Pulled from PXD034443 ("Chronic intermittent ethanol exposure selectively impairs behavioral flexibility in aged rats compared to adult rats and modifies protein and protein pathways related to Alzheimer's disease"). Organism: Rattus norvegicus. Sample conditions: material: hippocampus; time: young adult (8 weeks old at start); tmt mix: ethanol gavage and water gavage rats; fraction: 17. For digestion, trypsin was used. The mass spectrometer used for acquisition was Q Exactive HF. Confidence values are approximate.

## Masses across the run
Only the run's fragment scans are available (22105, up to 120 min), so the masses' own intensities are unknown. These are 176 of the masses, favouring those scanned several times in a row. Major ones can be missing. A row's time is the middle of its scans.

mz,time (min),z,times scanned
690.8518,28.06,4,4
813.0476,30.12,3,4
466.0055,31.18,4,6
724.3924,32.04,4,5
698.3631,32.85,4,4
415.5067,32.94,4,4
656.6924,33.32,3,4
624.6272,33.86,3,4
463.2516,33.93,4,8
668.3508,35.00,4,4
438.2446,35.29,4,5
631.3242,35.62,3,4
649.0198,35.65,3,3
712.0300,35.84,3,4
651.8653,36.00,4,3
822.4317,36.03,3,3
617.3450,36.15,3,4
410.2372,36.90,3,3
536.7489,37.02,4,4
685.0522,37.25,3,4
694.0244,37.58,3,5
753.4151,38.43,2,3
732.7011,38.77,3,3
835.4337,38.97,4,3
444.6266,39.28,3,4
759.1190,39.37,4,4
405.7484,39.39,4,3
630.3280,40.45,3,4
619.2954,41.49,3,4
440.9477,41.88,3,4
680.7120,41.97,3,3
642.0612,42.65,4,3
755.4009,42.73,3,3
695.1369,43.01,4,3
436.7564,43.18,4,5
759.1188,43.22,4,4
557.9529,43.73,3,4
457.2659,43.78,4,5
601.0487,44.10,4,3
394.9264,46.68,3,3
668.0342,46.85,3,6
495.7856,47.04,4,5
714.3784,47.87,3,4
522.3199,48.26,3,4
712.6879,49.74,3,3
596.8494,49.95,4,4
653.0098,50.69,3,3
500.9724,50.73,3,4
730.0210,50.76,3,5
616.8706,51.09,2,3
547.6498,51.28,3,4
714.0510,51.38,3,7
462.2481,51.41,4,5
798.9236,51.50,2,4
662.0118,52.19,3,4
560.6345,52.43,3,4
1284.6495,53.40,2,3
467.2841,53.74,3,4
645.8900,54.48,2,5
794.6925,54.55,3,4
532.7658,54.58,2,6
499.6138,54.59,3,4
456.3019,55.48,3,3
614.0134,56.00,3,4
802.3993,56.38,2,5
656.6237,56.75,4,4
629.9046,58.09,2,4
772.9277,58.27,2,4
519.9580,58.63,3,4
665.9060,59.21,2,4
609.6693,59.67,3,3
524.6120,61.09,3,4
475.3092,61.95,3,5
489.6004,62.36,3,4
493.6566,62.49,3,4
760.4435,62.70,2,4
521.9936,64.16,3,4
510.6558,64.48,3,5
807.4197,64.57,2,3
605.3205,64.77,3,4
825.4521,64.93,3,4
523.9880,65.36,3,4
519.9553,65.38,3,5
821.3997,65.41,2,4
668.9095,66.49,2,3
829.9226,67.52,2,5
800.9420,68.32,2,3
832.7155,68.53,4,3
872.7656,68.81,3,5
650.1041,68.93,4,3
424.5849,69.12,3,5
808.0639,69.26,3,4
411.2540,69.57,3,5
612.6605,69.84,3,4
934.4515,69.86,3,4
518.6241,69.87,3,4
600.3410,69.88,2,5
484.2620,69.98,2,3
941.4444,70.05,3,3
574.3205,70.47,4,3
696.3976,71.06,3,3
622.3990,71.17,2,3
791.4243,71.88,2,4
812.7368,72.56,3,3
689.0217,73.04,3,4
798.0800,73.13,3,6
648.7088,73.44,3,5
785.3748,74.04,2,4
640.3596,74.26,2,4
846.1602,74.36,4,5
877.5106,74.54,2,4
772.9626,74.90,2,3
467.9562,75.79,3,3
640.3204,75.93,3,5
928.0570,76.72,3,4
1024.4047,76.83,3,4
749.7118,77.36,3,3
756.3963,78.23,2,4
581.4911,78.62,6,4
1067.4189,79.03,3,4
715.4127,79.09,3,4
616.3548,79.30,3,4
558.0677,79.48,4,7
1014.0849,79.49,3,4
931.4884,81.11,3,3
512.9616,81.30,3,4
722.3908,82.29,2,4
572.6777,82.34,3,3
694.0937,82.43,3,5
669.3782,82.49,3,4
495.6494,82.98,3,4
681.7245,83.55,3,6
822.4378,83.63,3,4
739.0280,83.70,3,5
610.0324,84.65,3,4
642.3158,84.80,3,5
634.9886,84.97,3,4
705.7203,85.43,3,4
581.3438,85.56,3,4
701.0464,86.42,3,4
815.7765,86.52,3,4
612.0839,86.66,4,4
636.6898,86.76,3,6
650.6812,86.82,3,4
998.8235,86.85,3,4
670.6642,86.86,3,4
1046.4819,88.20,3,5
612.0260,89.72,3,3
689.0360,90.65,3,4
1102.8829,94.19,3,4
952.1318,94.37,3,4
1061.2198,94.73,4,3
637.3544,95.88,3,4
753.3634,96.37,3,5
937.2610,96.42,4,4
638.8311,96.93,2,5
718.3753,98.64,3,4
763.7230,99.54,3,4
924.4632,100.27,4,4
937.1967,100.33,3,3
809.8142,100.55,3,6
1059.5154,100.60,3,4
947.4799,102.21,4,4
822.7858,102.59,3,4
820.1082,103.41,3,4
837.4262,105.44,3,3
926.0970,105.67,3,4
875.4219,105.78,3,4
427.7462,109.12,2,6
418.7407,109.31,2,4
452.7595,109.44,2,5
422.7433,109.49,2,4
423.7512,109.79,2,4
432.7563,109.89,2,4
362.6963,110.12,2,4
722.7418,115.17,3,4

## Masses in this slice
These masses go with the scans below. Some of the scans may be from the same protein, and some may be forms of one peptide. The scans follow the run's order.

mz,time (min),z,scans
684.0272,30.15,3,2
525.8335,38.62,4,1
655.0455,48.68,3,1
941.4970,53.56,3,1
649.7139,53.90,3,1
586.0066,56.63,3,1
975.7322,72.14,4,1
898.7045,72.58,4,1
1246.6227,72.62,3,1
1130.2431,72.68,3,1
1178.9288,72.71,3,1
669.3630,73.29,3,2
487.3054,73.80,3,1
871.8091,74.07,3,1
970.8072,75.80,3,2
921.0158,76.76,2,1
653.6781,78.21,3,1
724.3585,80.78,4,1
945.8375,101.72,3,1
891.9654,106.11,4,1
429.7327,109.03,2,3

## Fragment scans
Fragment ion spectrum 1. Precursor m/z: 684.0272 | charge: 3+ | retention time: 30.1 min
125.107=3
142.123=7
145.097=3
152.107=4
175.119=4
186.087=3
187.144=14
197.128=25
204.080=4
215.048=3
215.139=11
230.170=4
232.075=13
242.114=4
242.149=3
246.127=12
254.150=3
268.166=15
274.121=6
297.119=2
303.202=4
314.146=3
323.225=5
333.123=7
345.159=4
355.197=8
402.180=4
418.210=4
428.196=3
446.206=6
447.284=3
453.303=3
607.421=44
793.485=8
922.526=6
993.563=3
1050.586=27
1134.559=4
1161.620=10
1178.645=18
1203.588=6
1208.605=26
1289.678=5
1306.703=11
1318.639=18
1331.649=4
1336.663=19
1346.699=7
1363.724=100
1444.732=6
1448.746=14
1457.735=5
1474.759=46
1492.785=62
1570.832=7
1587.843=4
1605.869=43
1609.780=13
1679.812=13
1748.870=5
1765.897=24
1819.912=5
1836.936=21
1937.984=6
Peak annotations:
y1+: 175.119
internal QG: 186.087
a2+: 187.144
b2-H2O+: 197.128
internal AC[+57.0215]-CO: 204.080
b2+: 215.139
internal AC[+57.0215]: 232.075
internal LQ: 242.149
internal C[+57.0215]L-CO: 246.127
b3-H2O+: 268.166
internal C[+57.0215]L: 274.121
internal QGQ: 314.146
internal TAC[+57.0215]: 333.123
internal AC[+57.0215]L: 345.159
internal C[+57.0215]LQ: 402.180
a4+: 418.210
b4-H2O+: 428.196
b4+: 446.206
y2+: 607.421
y4+: 793.485
y5+: 922.526
y6+: 993.563
y7+: 1050.586
y8-NH3+: 1161.620
y8+: 1178.645
y9-NH3+: 1289.678
y9+: 1306.703
y10-NH3+: 1346.699
y10+: 1363.724
y11-NH3+: 1474.759
y12-NH3+: 1587.843
ID: LTAC[+57.0215]LQGQQGAEADK[+304.2071]R - 99%
From: Rho GTPase-activating protein 44 (Arhgap44, F1LQX4)

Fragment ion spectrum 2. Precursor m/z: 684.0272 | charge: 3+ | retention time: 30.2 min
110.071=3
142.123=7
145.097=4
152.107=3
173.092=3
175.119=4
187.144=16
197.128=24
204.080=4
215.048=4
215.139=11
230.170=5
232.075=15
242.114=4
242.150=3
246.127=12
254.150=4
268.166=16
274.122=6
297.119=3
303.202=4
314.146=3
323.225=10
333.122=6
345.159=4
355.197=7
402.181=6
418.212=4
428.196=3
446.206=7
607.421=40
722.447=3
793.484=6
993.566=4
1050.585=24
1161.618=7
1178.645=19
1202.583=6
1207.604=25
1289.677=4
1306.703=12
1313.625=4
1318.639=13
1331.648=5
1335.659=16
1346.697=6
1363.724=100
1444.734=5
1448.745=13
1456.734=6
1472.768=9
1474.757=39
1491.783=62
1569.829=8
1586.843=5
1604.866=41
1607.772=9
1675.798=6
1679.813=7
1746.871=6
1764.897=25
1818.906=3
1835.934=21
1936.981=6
The same precursor as scan 1 and at about the same time. The peaks in common include that scan's y1+, y2+, y4+, y6+, y7+, y8+, y9+ and y10+.
Peak annotations:
internal TA-CO: 145.097
internal TA: 173.092
y1+: 175.119
a2+: 187.144
b2-H2O+: 197.128
internal AC[+57.0215]-CO: 204.080
b2+: 215.139
internal AC[+57.0215]: 232.075
internal LQ: 242.150
internal C[+57.0215]L-CO: 246.127
b3-H2O+: 268.166
internal C[+57.0215]L: 274.122
internal QGQ: 314.146
internal TAC[+57.0215]: 333.122
internal AC[+57.0215]L: 345.159
internal C[+57.0215]LQ: 402.181
a4+: 418.212
b4-H2O+: 428.196
b4+: 446.206
y2+: 607.421
y3+: 722.447
y4+: 793.484
y6+: 993.566
y7+: 1050.585
y8-NH3+: 1161.618
y8+: 1178.645
y9-NH3+: 1289.677
y9+: 1306.703
y10-NH3+: 1346.697
y10+: 1363.724
y11-NH3+: 1474.757
y11+: 1491.783
y12-H2O+: 1586.843
y12+: 1604.866
y13-H2O+: 1746.871
y13+: 1764.897
y14-NH3+: 1818.906
y14+: 1835.934
y15+: 1936.981
ID: LTAC[+57.0215]LQGQQGAEADK[+304.2071]R - 99%
From: Rho GTPase-activating protein 44 (Arhgap44, F1LQX4)

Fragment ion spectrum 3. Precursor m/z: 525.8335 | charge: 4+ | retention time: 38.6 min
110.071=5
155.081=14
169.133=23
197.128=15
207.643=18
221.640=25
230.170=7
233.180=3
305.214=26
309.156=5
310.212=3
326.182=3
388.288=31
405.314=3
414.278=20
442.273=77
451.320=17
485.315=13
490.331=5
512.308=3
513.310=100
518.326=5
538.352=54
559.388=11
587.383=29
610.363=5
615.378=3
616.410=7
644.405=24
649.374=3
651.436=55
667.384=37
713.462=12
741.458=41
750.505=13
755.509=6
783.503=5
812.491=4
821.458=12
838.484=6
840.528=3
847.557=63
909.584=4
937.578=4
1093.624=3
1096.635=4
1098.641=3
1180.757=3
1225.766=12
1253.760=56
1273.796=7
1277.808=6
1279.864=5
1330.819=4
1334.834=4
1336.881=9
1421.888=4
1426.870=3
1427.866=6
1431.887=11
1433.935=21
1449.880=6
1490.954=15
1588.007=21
Peak annotations:
imm. H: 110.071
internal PG: 155.081
internal PV-CO: 169.133
internal PV: 197.128
b1++: 221.640
whole tag: 305.214
internal PGPG: 309.156
internal PVL: 310.212
a1+: 414.278
b1+: 442.273
y1+: 451.320
a2+: 485.315
internal GK[+304.2071]: 490.331
b2+: 513.310
y2+: 538.352
internal PGK[+304.2071]: 587.383
b3+: 610.363
internal GPGK[+304.2071]: 644.405
b4-H2O+: 649.374
y3+: 651.436
b4+: 667.384
internal PGPGK[+304.2071]: 741.458
y4+: 750.505
internal PGK[+304.2071]PV: 783.503
b6+: 821.458
y5+: 847.557
a7+: 1225.766
b7+: 1253.760
y6+: 1279.864
y7+: 1336.881
a9+: 1421.888
y8+: 1433.935
b9+: 1449.880
y9+: 1490.954
y10+: 1588.007
ID: [+304.2071]-HAPGPGK[+304.2071]PVLSK[+304.2071] - 99%
From: APC membrane recruitment protein 2 (Amer2, A0A0G2JWK6)

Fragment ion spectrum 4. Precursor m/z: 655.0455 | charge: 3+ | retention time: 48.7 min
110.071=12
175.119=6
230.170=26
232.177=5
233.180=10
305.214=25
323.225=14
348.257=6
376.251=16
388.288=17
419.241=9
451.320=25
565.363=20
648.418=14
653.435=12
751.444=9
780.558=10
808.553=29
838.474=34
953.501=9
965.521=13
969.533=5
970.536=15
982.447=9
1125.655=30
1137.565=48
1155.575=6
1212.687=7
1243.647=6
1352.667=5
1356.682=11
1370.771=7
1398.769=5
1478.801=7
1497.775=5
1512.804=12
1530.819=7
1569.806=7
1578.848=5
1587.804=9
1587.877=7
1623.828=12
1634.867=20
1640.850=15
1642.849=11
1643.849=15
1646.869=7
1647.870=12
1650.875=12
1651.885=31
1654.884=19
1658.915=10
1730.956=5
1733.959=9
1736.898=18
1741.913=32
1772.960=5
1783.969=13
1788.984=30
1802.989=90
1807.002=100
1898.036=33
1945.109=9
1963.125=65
Peak annotations:
whole tag: 305.214
a1+: 348.257
b1+: 376.251
y1+: 451.320
y2+: 565.363
y3+: 751.444
a2+: 780.558
b2+: 808.553
y4+: 838.474
y5+: 953.501
b4+: 1125.655
y6-H2O+: 1137.565
y6+: 1155.575
b5+: 1212.687
a6+: 1370.771
b6+: 1398.769
b7+: 1512.804
y7+: 1587.877
precursor+: 1963.125
ID: [+304.2071]-AK[+304.2071]W[+15.9949]DSWNK[+304.2071] - 90%
From: Acyl-CoA-binding protein (Dbi, P11030)

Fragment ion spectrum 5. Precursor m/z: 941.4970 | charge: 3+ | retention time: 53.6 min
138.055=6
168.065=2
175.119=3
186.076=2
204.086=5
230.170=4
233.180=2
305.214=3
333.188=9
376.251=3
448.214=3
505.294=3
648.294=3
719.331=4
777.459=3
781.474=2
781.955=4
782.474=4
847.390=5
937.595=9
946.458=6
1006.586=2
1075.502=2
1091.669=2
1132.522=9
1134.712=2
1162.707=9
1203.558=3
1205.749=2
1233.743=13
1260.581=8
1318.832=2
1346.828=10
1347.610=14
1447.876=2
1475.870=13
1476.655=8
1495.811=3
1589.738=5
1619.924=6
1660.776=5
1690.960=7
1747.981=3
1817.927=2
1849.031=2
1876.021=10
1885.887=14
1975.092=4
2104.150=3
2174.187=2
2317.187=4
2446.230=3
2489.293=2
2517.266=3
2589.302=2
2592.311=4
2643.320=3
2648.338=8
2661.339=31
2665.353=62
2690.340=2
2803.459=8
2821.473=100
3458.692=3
Peak annotations:
y1+: 175.119
whole tag: 305.214
y3+: 333.188
b1+: 376.251
y4+: 448.214
b2+: 505.294
y6+: 648.294
y7+: 719.331
b10++: 781.955
y8+: 847.390
b3+: 937.595
y9+: 946.458
y10+: 1075.502
b5+: 1091.669
y11+: 1132.522
a6+: 1134.712
b6+: 1162.707
y12+: 1203.558
a7+: 1205.749
b7+: 1233.743
y13+: 1260.581
a8+: 1318.832
b8+: 1346.828
y14+: 1347.610
a9+: 1447.876
b9+: 1475.870
y15+: 1476.655
y16+: 1589.738
b11+: 1619.924
y17+: 1660.776
b12+: 1690.960
b13+: 1747.981
y20+: 1885.887
b16+: 2104.150
ID: [+304.2071]-AEK[+304.2071]PGAALESGAGEVQAAEDASR - 99%
From: APC membrane recruitment protein 2 (Amer2, A0A0G2JWK6)

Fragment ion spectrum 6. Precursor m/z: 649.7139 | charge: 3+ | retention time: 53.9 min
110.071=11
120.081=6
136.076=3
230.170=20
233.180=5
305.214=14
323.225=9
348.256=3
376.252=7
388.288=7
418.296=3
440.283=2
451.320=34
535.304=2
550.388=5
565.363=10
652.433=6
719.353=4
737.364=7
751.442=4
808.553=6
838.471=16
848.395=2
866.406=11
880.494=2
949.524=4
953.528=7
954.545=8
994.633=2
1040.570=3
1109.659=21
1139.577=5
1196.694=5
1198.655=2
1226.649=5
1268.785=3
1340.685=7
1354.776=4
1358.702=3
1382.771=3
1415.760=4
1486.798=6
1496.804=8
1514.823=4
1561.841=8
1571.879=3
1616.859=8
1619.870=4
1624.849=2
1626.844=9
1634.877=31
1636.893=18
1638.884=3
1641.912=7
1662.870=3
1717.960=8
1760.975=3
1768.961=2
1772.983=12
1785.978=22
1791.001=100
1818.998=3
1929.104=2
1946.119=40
Against scan 4, this peptide measures about 15.99 Da lighter. The peaks in common include that scan's b1+, b2+, y1+, y2+, y3+ and y4+. Shifted by that mass: that scan's b4+ to 1109.659, b5+ to 1196.694, b6+ to 1382.771, b7+ to 1496.804, y6+ to 1139.577.
Peak annotations:
whole tag: 305.214
a1+: 348.256
b1+: 376.252
y1+: 451.320
y2+: 565.363
y3+: 751.442
b2+: 808.553
y4+: 838.471
b3+: 994.633
b4+: 1109.659
y6+: 1139.577
b5+: 1196.694
a6+: 1354.776
b6+: 1382.771
b7+: 1496.804
y7+: 1571.879
ID: [+304.2071]-AK[+304.2071]WDSWNK[+304.2071] - 99%
From: Acyl-CoA-binding protein (Dbi, P11030)

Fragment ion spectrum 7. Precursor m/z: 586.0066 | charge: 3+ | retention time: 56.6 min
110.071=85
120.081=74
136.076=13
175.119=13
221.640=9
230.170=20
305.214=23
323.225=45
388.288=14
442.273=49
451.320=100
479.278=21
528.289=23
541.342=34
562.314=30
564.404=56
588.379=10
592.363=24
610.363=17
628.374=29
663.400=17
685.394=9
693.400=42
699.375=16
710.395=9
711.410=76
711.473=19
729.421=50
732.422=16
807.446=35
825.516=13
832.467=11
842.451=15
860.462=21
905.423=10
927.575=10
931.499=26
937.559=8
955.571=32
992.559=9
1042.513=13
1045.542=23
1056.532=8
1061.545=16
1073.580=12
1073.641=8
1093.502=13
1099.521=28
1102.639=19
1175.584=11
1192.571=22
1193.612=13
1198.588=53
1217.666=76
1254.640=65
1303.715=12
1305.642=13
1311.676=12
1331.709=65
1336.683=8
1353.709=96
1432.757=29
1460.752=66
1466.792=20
Peak annotations:
imm. H: 110.071
imm. F: 120.081
b1++: 221.640
whole tag: 305.214
b1+: 442.273
y1+: 451.320
b2+: 541.342
y2+: 564.404
b3-H2O+: 610.363
b3+: 628.374
b4-H2O+: 711.410
y3+: 711.473
b4+: 729.421
y4+: 825.516
a5+: 832.467
b5-H2O+: 842.451
b5+: 860.462
b6+: 931.499
b7+: 1045.542
b8-NH3+: 1175.584
ID: [+304.2071]-HVSTMANFLK[+304.2071] - 99%
From: Drebrin-like protein (Dbnl, Q9JHL4)

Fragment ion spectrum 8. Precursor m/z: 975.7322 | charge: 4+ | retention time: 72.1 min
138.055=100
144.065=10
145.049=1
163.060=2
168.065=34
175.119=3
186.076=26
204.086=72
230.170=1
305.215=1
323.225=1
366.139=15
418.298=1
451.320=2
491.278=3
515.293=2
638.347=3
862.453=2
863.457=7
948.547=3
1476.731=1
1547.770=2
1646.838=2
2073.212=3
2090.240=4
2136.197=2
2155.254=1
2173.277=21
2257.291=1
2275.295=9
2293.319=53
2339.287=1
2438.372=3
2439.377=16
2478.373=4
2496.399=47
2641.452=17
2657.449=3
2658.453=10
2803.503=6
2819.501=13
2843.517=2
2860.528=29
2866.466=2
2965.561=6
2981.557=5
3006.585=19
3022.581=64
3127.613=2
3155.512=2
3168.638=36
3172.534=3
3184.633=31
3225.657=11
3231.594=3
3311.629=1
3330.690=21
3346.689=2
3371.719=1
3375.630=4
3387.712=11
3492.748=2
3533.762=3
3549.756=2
Peak annotations: none
ID: not identified

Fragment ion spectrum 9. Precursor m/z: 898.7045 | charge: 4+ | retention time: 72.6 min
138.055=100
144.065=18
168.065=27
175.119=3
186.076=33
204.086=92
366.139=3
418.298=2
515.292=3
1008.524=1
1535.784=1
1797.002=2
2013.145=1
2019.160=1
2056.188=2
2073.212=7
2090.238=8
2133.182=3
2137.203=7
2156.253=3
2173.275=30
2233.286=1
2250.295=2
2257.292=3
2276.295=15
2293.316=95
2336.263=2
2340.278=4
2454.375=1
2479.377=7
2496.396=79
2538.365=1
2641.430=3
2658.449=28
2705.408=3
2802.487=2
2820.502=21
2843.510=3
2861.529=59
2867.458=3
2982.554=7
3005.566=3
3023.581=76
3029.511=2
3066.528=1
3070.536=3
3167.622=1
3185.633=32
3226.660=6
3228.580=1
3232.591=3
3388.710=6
Peak annotations: none
ID: no reliable match

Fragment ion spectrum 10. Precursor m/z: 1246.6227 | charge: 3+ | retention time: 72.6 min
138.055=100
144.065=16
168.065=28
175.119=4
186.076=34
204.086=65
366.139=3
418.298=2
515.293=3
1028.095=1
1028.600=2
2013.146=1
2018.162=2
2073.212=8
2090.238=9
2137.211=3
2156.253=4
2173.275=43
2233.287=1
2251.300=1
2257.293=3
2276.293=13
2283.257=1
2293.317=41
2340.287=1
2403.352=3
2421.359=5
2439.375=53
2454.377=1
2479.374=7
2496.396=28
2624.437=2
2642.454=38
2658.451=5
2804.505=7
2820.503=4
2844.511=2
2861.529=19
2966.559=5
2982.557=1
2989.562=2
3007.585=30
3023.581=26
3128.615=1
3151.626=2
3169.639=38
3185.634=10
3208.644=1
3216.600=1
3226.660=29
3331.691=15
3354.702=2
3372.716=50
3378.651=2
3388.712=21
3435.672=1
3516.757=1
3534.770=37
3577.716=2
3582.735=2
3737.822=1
Peak annotations: none
ID: unidentified

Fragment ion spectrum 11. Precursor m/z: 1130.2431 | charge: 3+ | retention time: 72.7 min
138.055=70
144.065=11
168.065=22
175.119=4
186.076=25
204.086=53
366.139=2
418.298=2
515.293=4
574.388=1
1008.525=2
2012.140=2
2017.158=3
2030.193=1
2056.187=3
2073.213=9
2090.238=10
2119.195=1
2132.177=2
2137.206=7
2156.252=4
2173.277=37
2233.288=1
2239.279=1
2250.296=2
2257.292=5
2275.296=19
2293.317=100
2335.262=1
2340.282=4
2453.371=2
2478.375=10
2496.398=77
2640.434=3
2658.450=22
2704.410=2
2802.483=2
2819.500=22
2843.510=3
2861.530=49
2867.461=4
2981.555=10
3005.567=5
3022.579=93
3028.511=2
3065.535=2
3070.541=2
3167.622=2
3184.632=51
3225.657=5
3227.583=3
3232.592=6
Peak annotations:
HexNAc fragment oxonium: 138.055
HexNAc fragment oxonium: 144.065
HexNAc-2H2O oxonium: 168.065
y1+: 175.119
HexNAc-H2O oxonium: 186.076
HexNAc oxonium: 204.086
HexHexNAc oxonium: 366.139
b1+: 418.298
y5+: 515.293
b3+: 574.388
Y0+: 2090.238
Y1+: 2293.317
Y2+: 2496.398
Y3+: 2658.450
ID: [+304.2071]-LGVTN[+1298.4760]ASLVLFRPGSVR - 90%
From: Limbic system-associated membrane protein (Lsamp, Q62813)

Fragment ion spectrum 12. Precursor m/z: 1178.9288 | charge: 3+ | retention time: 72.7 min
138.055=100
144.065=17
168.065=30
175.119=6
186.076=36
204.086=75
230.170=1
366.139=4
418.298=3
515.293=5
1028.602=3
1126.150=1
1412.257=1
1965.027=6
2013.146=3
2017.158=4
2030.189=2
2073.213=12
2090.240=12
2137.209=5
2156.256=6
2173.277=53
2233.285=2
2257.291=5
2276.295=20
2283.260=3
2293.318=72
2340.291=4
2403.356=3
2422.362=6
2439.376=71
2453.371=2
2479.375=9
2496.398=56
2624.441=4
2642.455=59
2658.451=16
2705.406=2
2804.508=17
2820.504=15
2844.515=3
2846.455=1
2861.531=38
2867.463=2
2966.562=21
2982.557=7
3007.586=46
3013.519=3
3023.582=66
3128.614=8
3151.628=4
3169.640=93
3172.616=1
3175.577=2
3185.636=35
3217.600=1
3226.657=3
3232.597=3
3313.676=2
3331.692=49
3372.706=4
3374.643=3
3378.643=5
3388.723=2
Peak annotations: none
ID: no reliable match

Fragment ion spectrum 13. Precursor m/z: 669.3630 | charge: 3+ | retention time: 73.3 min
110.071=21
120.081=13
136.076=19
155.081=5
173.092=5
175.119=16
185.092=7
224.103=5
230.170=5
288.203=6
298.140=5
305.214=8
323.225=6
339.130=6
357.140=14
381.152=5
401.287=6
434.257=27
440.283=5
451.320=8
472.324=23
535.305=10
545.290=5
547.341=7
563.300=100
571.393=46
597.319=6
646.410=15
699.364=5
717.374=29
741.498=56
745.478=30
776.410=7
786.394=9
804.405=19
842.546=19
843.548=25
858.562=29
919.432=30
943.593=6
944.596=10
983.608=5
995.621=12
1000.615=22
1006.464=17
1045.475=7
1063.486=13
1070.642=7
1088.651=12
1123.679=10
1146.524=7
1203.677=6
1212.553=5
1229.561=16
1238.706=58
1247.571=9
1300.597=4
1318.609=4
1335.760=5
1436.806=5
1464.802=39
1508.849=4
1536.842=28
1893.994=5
Peak annotations:
internal PG: 155.081
internal TA: 173.092
y1+: 175.119
y2+: 288.203
whole tag: 305.214
internal PGSD: 357.140
y3+: 401.287
b1+: 434.257
y4+: 472.324
a2+: 535.305
b2-H2O+: 545.290
b2+: 563.300
y5+: 571.393
b4-H2O+: 699.364
b4+: 717.374
y7+: 741.498
a5+: 776.410
b5-H2O+: 786.394
b5+: 804.405
y8+: 842.546
b6+: 919.432
y9+: 943.593
y10+: 1000.615
b7+: 1006.464
b8-H2O+: 1045.475
b8+: 1063.486
b9-H2O+: 1146.524
b10-H2O+: 1247.571
b11-H2O+: 1318.609
ID: [+304.2071]-EEPGSDSGTTAVVALIR - 99%
From: Protein phosphatase 1G (Ppm1g, F1LNI5)

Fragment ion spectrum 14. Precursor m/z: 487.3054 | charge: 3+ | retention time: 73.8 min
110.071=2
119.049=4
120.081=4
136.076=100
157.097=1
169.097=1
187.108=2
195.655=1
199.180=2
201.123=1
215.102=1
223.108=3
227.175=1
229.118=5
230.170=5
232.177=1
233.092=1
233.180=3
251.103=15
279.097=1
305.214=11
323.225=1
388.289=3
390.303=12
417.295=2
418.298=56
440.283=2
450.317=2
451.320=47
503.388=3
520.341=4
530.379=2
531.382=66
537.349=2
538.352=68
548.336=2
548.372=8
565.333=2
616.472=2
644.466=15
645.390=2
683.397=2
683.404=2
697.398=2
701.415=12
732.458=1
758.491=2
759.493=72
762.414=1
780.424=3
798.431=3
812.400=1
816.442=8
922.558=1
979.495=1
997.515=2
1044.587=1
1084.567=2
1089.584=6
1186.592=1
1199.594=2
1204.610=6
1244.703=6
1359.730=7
Peak annotations:
imm. Y: 136.076
internal LL-CO: 199.180
internal LD-CO: 201.123
internal YS-CO: 223.108
internal LL: 227.175
internal LD: 229.118
internal YS-H2O: 233.092
internal YS: 251.103
internal DY: 279.097
whole tag: 305.214
a1+: 390.303
b1+: 418.298
y1+: 451.320
a2+: 503.388
y2-H2O+: 520.341
b2+: 531.382
y2+: 538.352
a3+: 616.472
b3+: 644.466
y3-H2O+: 683.404
y3+: 701.415
b4+: 759.493
y4-H2O+: 798.431
y4+: 816.442
b5+: 922.558
ID: [+304.2071]-ILLDYSK[+304.2071] - 75%; none of these - 25%

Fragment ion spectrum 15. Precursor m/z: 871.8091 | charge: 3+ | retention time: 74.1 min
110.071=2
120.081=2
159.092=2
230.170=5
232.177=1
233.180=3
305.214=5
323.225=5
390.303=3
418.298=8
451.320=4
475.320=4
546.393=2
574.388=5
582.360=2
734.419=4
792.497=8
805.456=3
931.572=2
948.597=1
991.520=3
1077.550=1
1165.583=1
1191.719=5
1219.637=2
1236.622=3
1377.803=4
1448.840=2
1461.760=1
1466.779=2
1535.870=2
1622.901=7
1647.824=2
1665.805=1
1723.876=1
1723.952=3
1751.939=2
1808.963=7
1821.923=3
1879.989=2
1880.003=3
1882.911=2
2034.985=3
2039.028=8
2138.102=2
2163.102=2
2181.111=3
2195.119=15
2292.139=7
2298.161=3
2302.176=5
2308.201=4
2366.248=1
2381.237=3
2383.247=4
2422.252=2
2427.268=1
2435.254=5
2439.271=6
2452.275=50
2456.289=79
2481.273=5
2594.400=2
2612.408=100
Peak annotations:
imm. W: 159.092
whole tag: 305.214
a1+: 390.303
b1+: 418.298
y1+: 451.320
b2+: 475.320
a3+: 546.393
b3+: 574.388
y2+: 582.360
b4+: 734.419
y4+: 792.497
b5+: 805.456
y5-NH3+: 931.572
y5+: 948.597
b7+: 991.520
b9+: 1165.583
y8+: 1191.719
b10+: 1236.622
y9+: 1377.803
y10+: 1448.840
y11+: 1535.870
y12+: 1622.901
b14-H2O+: 1647.824
y13+: 1751.939
y14+: 1808.963
b15+: 1821.923
y15+: 1880.003
b18+: 2163.102
ID: [+304.2071]-LGVC[+57.0215]AGESSAWGSVRPLMK[+304.2071] - 99%
From: Polyisoprenoid diphosphate/phosphate phosphohydrolase PLPP6 (Plpp6, Q66H88)

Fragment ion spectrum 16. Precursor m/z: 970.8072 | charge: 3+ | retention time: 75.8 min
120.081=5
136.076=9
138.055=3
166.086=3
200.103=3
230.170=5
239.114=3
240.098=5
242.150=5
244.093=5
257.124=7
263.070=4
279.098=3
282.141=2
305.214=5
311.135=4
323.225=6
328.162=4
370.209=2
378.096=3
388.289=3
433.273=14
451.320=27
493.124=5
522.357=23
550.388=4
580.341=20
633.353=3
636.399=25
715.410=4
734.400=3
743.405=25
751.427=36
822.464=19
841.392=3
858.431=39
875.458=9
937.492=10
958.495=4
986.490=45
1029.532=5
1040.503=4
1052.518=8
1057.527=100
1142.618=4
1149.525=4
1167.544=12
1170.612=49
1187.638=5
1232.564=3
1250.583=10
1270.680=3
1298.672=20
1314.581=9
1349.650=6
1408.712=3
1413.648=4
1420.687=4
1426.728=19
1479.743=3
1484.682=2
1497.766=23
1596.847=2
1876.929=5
Peak annotations:
imm. F: 120.081
imm. Y: 136.076
internal QA: 200.103
internal LQ: 242.150
internal DQ: 244.093
internal QQ: 257.124
internal M[+15.9949]D: 263.070
internal YD: 279.098
whole tag: 305.214
internal QQA: 328.162
internal LQQ: 370.209
internal M[+15.9949]DD: 378.096
b1+: 433.273
y1+: 451.320
internal M[+15.9949]DDD: 493.124
y2+: 522.357
b2+: 580.341
y3+: 636.399
a3+: 715.410
y4-NH3+: 734.400
b3+: 743.405
y4+: 751.427
y5+: 822.464
b4+: 858.431
y6+: 937.492
a5+: 958.495
b5+: 986.490
a6+: 1029.532
b6-NH3+: 1040.503
y7+: 1052.518
b6+: 1057.527
a7+: 1142.618
y8-H2O+: 1149.525
y8+: 1167.544
b7+: 1170.612
y9-CH4SO+: 1250.583
a8+: 1270.680
b8+: 1298.672
y9+: 1314.581
y10-CH4SO+: 1349.650
b9-H2O+: 1408.712
y10+: 1413.648
y11-CH4SO+: 1420.687
b9+: 1426.728
b10-H2O+: 1479.743
y11+: 1484.682
b10+: 1497.766
b11+: 1596.847
ID: [+304.2071]-QFYDQALQQAVM[+15.9949]DDDAN[+0.9840]NAK[+304.2071] - 98%
From: CD81 antigen (Cd81, Q62745)

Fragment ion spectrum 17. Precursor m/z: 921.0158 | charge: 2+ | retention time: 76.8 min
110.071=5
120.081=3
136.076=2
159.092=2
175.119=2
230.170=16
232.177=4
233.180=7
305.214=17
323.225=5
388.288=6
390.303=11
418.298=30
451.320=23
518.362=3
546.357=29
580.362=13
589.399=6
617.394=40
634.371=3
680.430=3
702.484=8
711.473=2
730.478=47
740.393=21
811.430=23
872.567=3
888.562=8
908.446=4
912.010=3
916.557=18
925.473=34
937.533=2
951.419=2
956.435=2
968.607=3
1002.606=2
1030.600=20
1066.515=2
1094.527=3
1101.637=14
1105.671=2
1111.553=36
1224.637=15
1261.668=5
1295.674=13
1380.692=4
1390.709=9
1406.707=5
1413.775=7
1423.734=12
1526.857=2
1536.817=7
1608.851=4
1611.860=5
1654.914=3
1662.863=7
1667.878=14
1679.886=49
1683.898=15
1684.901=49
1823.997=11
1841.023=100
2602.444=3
Peak annotations:
imm. W: 159.092
whole tag: 305.214
a1+: 390.303
b1+: 418.298
y1+: 451.320
a2+: 518.362
b2+: 546.357
y2+: 580.362
a3+: 589.399
b3+: 617.394
a4+: 702.484
b4+: 730.478
y3+: 740.393
y4+: 811.430
a5+: 888.562
y5-NH3+: 908.446
precursor-H2O++: 912.010
b5+: 916.557
y5+: 925.473
a6+: 1002.606
b6+: 1030.600
y6-NH3+: 1094.527
b7+: 1101.637
y6+: 1111.553
y7+: 1224.637
b8+: 1261.668
y8+: 1295.674
b9+: 1390.709
y9-NH3+: 1406.707
y9+: 1423.734
precursor+: 1841.023
ID: [+304.2071]-LQALWNAC[+57.0215]EK[+304.2071] - 99%
From: Rho GTPase-activating protein 44 (Arhgap44, F1LQX4)

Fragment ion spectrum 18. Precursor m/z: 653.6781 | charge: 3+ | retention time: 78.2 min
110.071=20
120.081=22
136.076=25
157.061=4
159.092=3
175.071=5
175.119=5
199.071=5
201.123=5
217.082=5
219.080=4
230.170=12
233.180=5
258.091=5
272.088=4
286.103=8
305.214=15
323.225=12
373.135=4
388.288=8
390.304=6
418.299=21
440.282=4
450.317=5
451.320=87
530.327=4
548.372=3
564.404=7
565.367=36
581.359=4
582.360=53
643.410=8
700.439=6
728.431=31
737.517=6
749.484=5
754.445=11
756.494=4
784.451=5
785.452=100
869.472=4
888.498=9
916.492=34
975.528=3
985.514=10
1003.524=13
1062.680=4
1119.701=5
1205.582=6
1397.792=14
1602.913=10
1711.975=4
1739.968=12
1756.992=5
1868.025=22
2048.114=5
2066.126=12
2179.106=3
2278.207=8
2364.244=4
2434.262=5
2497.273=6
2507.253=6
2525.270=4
Peak annotations:
imm. F: 120.081
imm. Y: 136.076
internal SS-H2O: 157.061
internal SS: 175.071
internal DT-H2O: 199.071
internal DT: 217.082
internal MS: 219.080
whole tag: 305.214
a1+: 390.304
b1+: 418.299
y1+: 451.320
b2+: 565.367
y2+: 582.360
a3+: 700.439
b3+: 728.431
y4+: 754.445
b4+: 785.452
y5+: 869.472
a5+: 888.498
b5+: 916.492
a6+: 975.528
b6-H2O+: 985.514
b6+: 1003.524
b8+: 1205.582
ID: [+304.2071]-LFYGMSSDTAMK[+304.2071] - 99%
From: GMP reductase 1 (Gmpr, Q9Z244)

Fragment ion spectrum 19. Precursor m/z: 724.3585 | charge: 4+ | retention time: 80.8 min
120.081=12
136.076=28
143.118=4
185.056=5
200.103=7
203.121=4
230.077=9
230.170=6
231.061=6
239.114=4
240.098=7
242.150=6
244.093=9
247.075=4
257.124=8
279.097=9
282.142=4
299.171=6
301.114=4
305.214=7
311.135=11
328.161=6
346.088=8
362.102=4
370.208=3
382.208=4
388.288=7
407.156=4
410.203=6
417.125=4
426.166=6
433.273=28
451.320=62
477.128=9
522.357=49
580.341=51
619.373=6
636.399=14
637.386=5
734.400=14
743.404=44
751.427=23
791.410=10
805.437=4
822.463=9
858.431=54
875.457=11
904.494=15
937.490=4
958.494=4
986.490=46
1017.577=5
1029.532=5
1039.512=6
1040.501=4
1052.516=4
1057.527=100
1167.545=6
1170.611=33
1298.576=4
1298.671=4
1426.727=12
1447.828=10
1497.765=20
Relative to scan 16, this peptide measures about 15.99 Da lighter. Recurring here: that scan's y1+, y2+, y3+, y4+, y5+, y6+, y7+ and y8+. Shifted by that mass: that scan's y9+ to 1298.576.
Peak annotations:
imm. F: 120.081
imm. Y: 136.076
internal QA: 200.103
internal N[+0.9840]N: 230.077
internal DD: 231.061
internal LQ: 242.150
internal DQ: 244.093
internal MD: 247.075
internal QQ: 257.124
internal YD: 279.097
internal QAV: 299.171
internal AN[+0.9840]N: 301.114
whole tag: 305.214
internal QQA: 328.161
internal DDD: 346.088
internal MDD: 362.102
internal LQQ: 370.208
internal YDQ: 407.156
internal DDDA: 417.125
internal FYD: 426.166
b1+: 433.273
y1+: 451.320
internal MDDD: 477.128
y2+: 522.357
b2+: 580.341
y3-NH3+: 619.373
y3+: 636.399
y4-NH3+: 734.400
b3+: 743.404
y4+: 751.427
y5-NH3+: 805.437
y5+: 822.463
b4+: 858.431
y6+: 937.490
a5+: 958.494
b5+: 986.490
a6+: 1029.532
b6-H2O+: 1039.512
b6-NH3+: 1040.501
y7+: 1052.516
b6+: 1057.527
y8+: 1167.545
b7+: 1170.611
y9+: 1298.576
b8+: 1298.671
b9+: 1426.727
b10+: 1497.765
ID: [+304.2071]-QFYDQALQQAVMDDDAN[+0.9840]NAK[+304.2071] - 70%; [+304.2071]-QFYDQALQQAVMDDDANN[+0.9840]AK[+304.2071] - 30%
From: CD81 antigen (Cd81, Q62745)

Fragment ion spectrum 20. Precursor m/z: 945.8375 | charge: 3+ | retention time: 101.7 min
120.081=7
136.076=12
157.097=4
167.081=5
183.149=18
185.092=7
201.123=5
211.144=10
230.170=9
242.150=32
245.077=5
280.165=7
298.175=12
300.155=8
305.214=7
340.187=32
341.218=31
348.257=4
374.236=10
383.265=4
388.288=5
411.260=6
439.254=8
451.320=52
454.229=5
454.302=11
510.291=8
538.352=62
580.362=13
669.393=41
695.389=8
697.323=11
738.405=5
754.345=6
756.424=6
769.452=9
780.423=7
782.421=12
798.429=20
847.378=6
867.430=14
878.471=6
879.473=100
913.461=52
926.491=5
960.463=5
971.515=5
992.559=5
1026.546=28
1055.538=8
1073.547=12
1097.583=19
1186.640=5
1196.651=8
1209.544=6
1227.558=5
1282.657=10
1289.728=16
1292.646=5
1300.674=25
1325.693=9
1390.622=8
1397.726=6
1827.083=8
Peak annotations:
internal PI-CO: 183.149
internal IS: 201.123
internal PI: 211.144
b2+: 242.150
internal DE: 245.077
internal EVA: 300.155
whole tag: 305.214
internal PIE: 340.187
b3+: 341.218
internal PIEV: 439.254
y1+: 451.320
internal ELNP: 454.229
b4+: 454.302
internal PIEVA: 510.291
y2+: 538.352
b6+: 669.393
b7+: 756.424
y4-H2O+: 780.423
y4+: 798.429
y5+: 913.461
b9-H2O+: 926.491
y6+: 1026.546
b10-H2O+: 1055.538
b10+: 1073.547
y7+: 1097.583
b11+: 1186.640
y8+: 1196.651
b12-H2O+: 1282.657
b12+: 1300.674
y9+: 1325.693
b13+: 1397.726
ID: IQVISQSSTELNPIEVAIDEMSK[+304.2071] - 99%
From: Dedicator of cytokinesis 10 (Dock10, A0ABK0KZN9)

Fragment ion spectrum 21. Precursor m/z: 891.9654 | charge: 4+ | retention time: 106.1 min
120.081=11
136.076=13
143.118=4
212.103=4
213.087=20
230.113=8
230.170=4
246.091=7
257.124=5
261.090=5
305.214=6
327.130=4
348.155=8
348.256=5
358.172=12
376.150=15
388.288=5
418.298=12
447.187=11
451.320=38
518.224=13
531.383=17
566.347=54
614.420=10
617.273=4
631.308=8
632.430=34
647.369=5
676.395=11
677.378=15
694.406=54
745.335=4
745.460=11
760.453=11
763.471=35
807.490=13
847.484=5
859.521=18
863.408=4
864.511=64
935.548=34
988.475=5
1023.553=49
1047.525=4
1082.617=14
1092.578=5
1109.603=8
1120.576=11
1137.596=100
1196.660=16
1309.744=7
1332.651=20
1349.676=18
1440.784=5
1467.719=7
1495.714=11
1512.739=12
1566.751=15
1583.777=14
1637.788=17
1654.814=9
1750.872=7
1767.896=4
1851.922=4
Peak annotations:
imm. F: 120.081
imm. Y: 136.076
internal NP: 212.103
internal PD: 213.087
internal TQ: 230.113
internal MN: 246.091
internal QQ: 257.124
internal ME: 261.090
whole tag: 305.214
internal NPD: 327.130
internal TQQ: 358.172
internal PDY: 376.150
b1+: 418.298
internal PDYA: 447.187
y1+: 451.320
internal PDYAA: 518.224
b2+: 531.383
y2+: 566.347
b3-H2O+: 614.420
internal PDYAAI: 631.308
b3+: 632.430
y3-H2O+: 676.395
y3-NH3+: 677.378
y3+: 694.406
b4-H2O+: 745.460
b4+: 763.471
y4+: 807.490
y5-NH3+: 847.484
y5+: 864.511
y6+: 935.548
b6+: 1023.553
y7+: 1082.617
a7+: 1109.603
b7-NH3+: 1120.576
b7+: 1137.596
y8+: 1196.660
y9+: 1309.744
b9-NH3+: 1332.651
b9+: 1349.676
y10+: 1440.784
b10-NH3+: 1495.714
b10+: 1512.739
b11-NH3+: 1566.751
b11+: 1583.777
b12-NH3+: 1637.788
b12+: 1654.814
b13-NH3+: 1750.872
b13+: 1767.896
b14-NH3+: 1851.922
ID: [+304.2071]-LLTMEMNPDYAAITQQMLNFAGLQDK[+304.2071] - 99%
From: Catechol O-methyltransferase (Comt, P22734)

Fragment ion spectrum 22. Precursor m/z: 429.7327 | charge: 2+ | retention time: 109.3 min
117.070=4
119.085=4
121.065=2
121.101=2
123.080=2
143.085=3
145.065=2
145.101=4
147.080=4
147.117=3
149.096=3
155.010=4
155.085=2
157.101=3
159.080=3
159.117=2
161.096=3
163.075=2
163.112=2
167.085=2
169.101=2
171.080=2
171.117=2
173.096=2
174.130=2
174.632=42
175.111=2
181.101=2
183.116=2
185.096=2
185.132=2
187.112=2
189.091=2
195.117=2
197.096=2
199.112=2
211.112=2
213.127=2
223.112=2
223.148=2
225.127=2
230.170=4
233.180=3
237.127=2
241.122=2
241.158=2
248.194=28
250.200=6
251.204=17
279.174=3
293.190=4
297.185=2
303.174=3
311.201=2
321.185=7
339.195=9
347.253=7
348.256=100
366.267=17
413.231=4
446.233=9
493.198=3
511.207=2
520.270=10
Peak annotations: none
ID: no reliable match

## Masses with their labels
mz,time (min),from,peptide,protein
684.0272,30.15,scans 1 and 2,LTAC[+57.0215]LQGQQGAEADK[+304.2071]R,Arhgap44
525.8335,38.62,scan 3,[+304.2071]-HAPGPGK[+304.2071]PVLSK[+304.2071],Amer2
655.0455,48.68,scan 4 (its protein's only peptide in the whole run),[+304.2071]-AK[+304.2071]W[+15.9949]DSWNK[+304.2071],Dbi (rests on one peptide)
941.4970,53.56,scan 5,[+304.2071]-AEK[+304.2071]PGAALESGAGEVQAAEDASR,Amer2
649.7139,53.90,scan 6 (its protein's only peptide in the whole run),[+304.2071]-AK[+304.2071]WDSWNK[+304.2071],Dbi (rests on one peptide)
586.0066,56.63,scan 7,[+304.2071]-HVSTMANFLK[+304.2071],Dbnl
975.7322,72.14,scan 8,unlabelled,-
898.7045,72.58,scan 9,unlabelled,-
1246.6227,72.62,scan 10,unlabelled,-
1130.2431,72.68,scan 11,[+304.2071]-LGVTN[+1298.4760]ASLVLFRPGSVR,Lsamp
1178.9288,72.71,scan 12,unlabelled,-
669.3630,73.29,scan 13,[+304.2071]-EEPGSDSGTTAVVALIR,Ppm1g
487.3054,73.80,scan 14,[+304.2071]-ILLDYSK[+304.2071] (uncertain),-
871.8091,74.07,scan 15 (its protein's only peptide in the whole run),[+304.2071]-LGVC[+57.0215]AGESSAWGSVRPLMK[+304.2071],Plpp6 (rests on one peptide)
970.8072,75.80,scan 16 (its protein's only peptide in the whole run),[+304.2071]-QFYDQALQQAVM[+15.9949]DDDAN[+0.9840]NAK[+304.2071],Cd81 (rests on one peptide)
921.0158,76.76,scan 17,[+304.2071]-LQALWNAC[+57.0215]EK[+304.2071],Arhgap44
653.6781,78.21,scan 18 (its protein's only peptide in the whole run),[+304.2071]-LFYGMSSDTAMK[+304.2071],Gmpr (rests on one peptide)
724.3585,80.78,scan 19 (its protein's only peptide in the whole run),[+304.2071]-QFYDQALQQAVMDDDAN[+0.9840]NAK[+304.2071] (site uncertain),Cd81 (rests on one peptide)
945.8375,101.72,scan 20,IQVISQSSTELNPIEVAIDEMSK[+304.2071],Dock10
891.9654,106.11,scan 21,[+304.2071]-LLTMEMNPDYAAITQQMLNFAGLQDK[+304.2071],Comt
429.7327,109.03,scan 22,unlabelled,-

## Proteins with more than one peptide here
- Scans 1, 2 and 17: 2 peptides of Rho GTPase-activating protein 44 (Arhgap44, F1LQX4). These scans cover residues 50-65 and 360-369 of its 814 residues.
- Scans 3 and 5: 2 peptides of APC membrane recruitment protein 2 (Amer2, A0A0G2JWK6). These scans cover residues 299-321 and 342-353 of its 614 residues.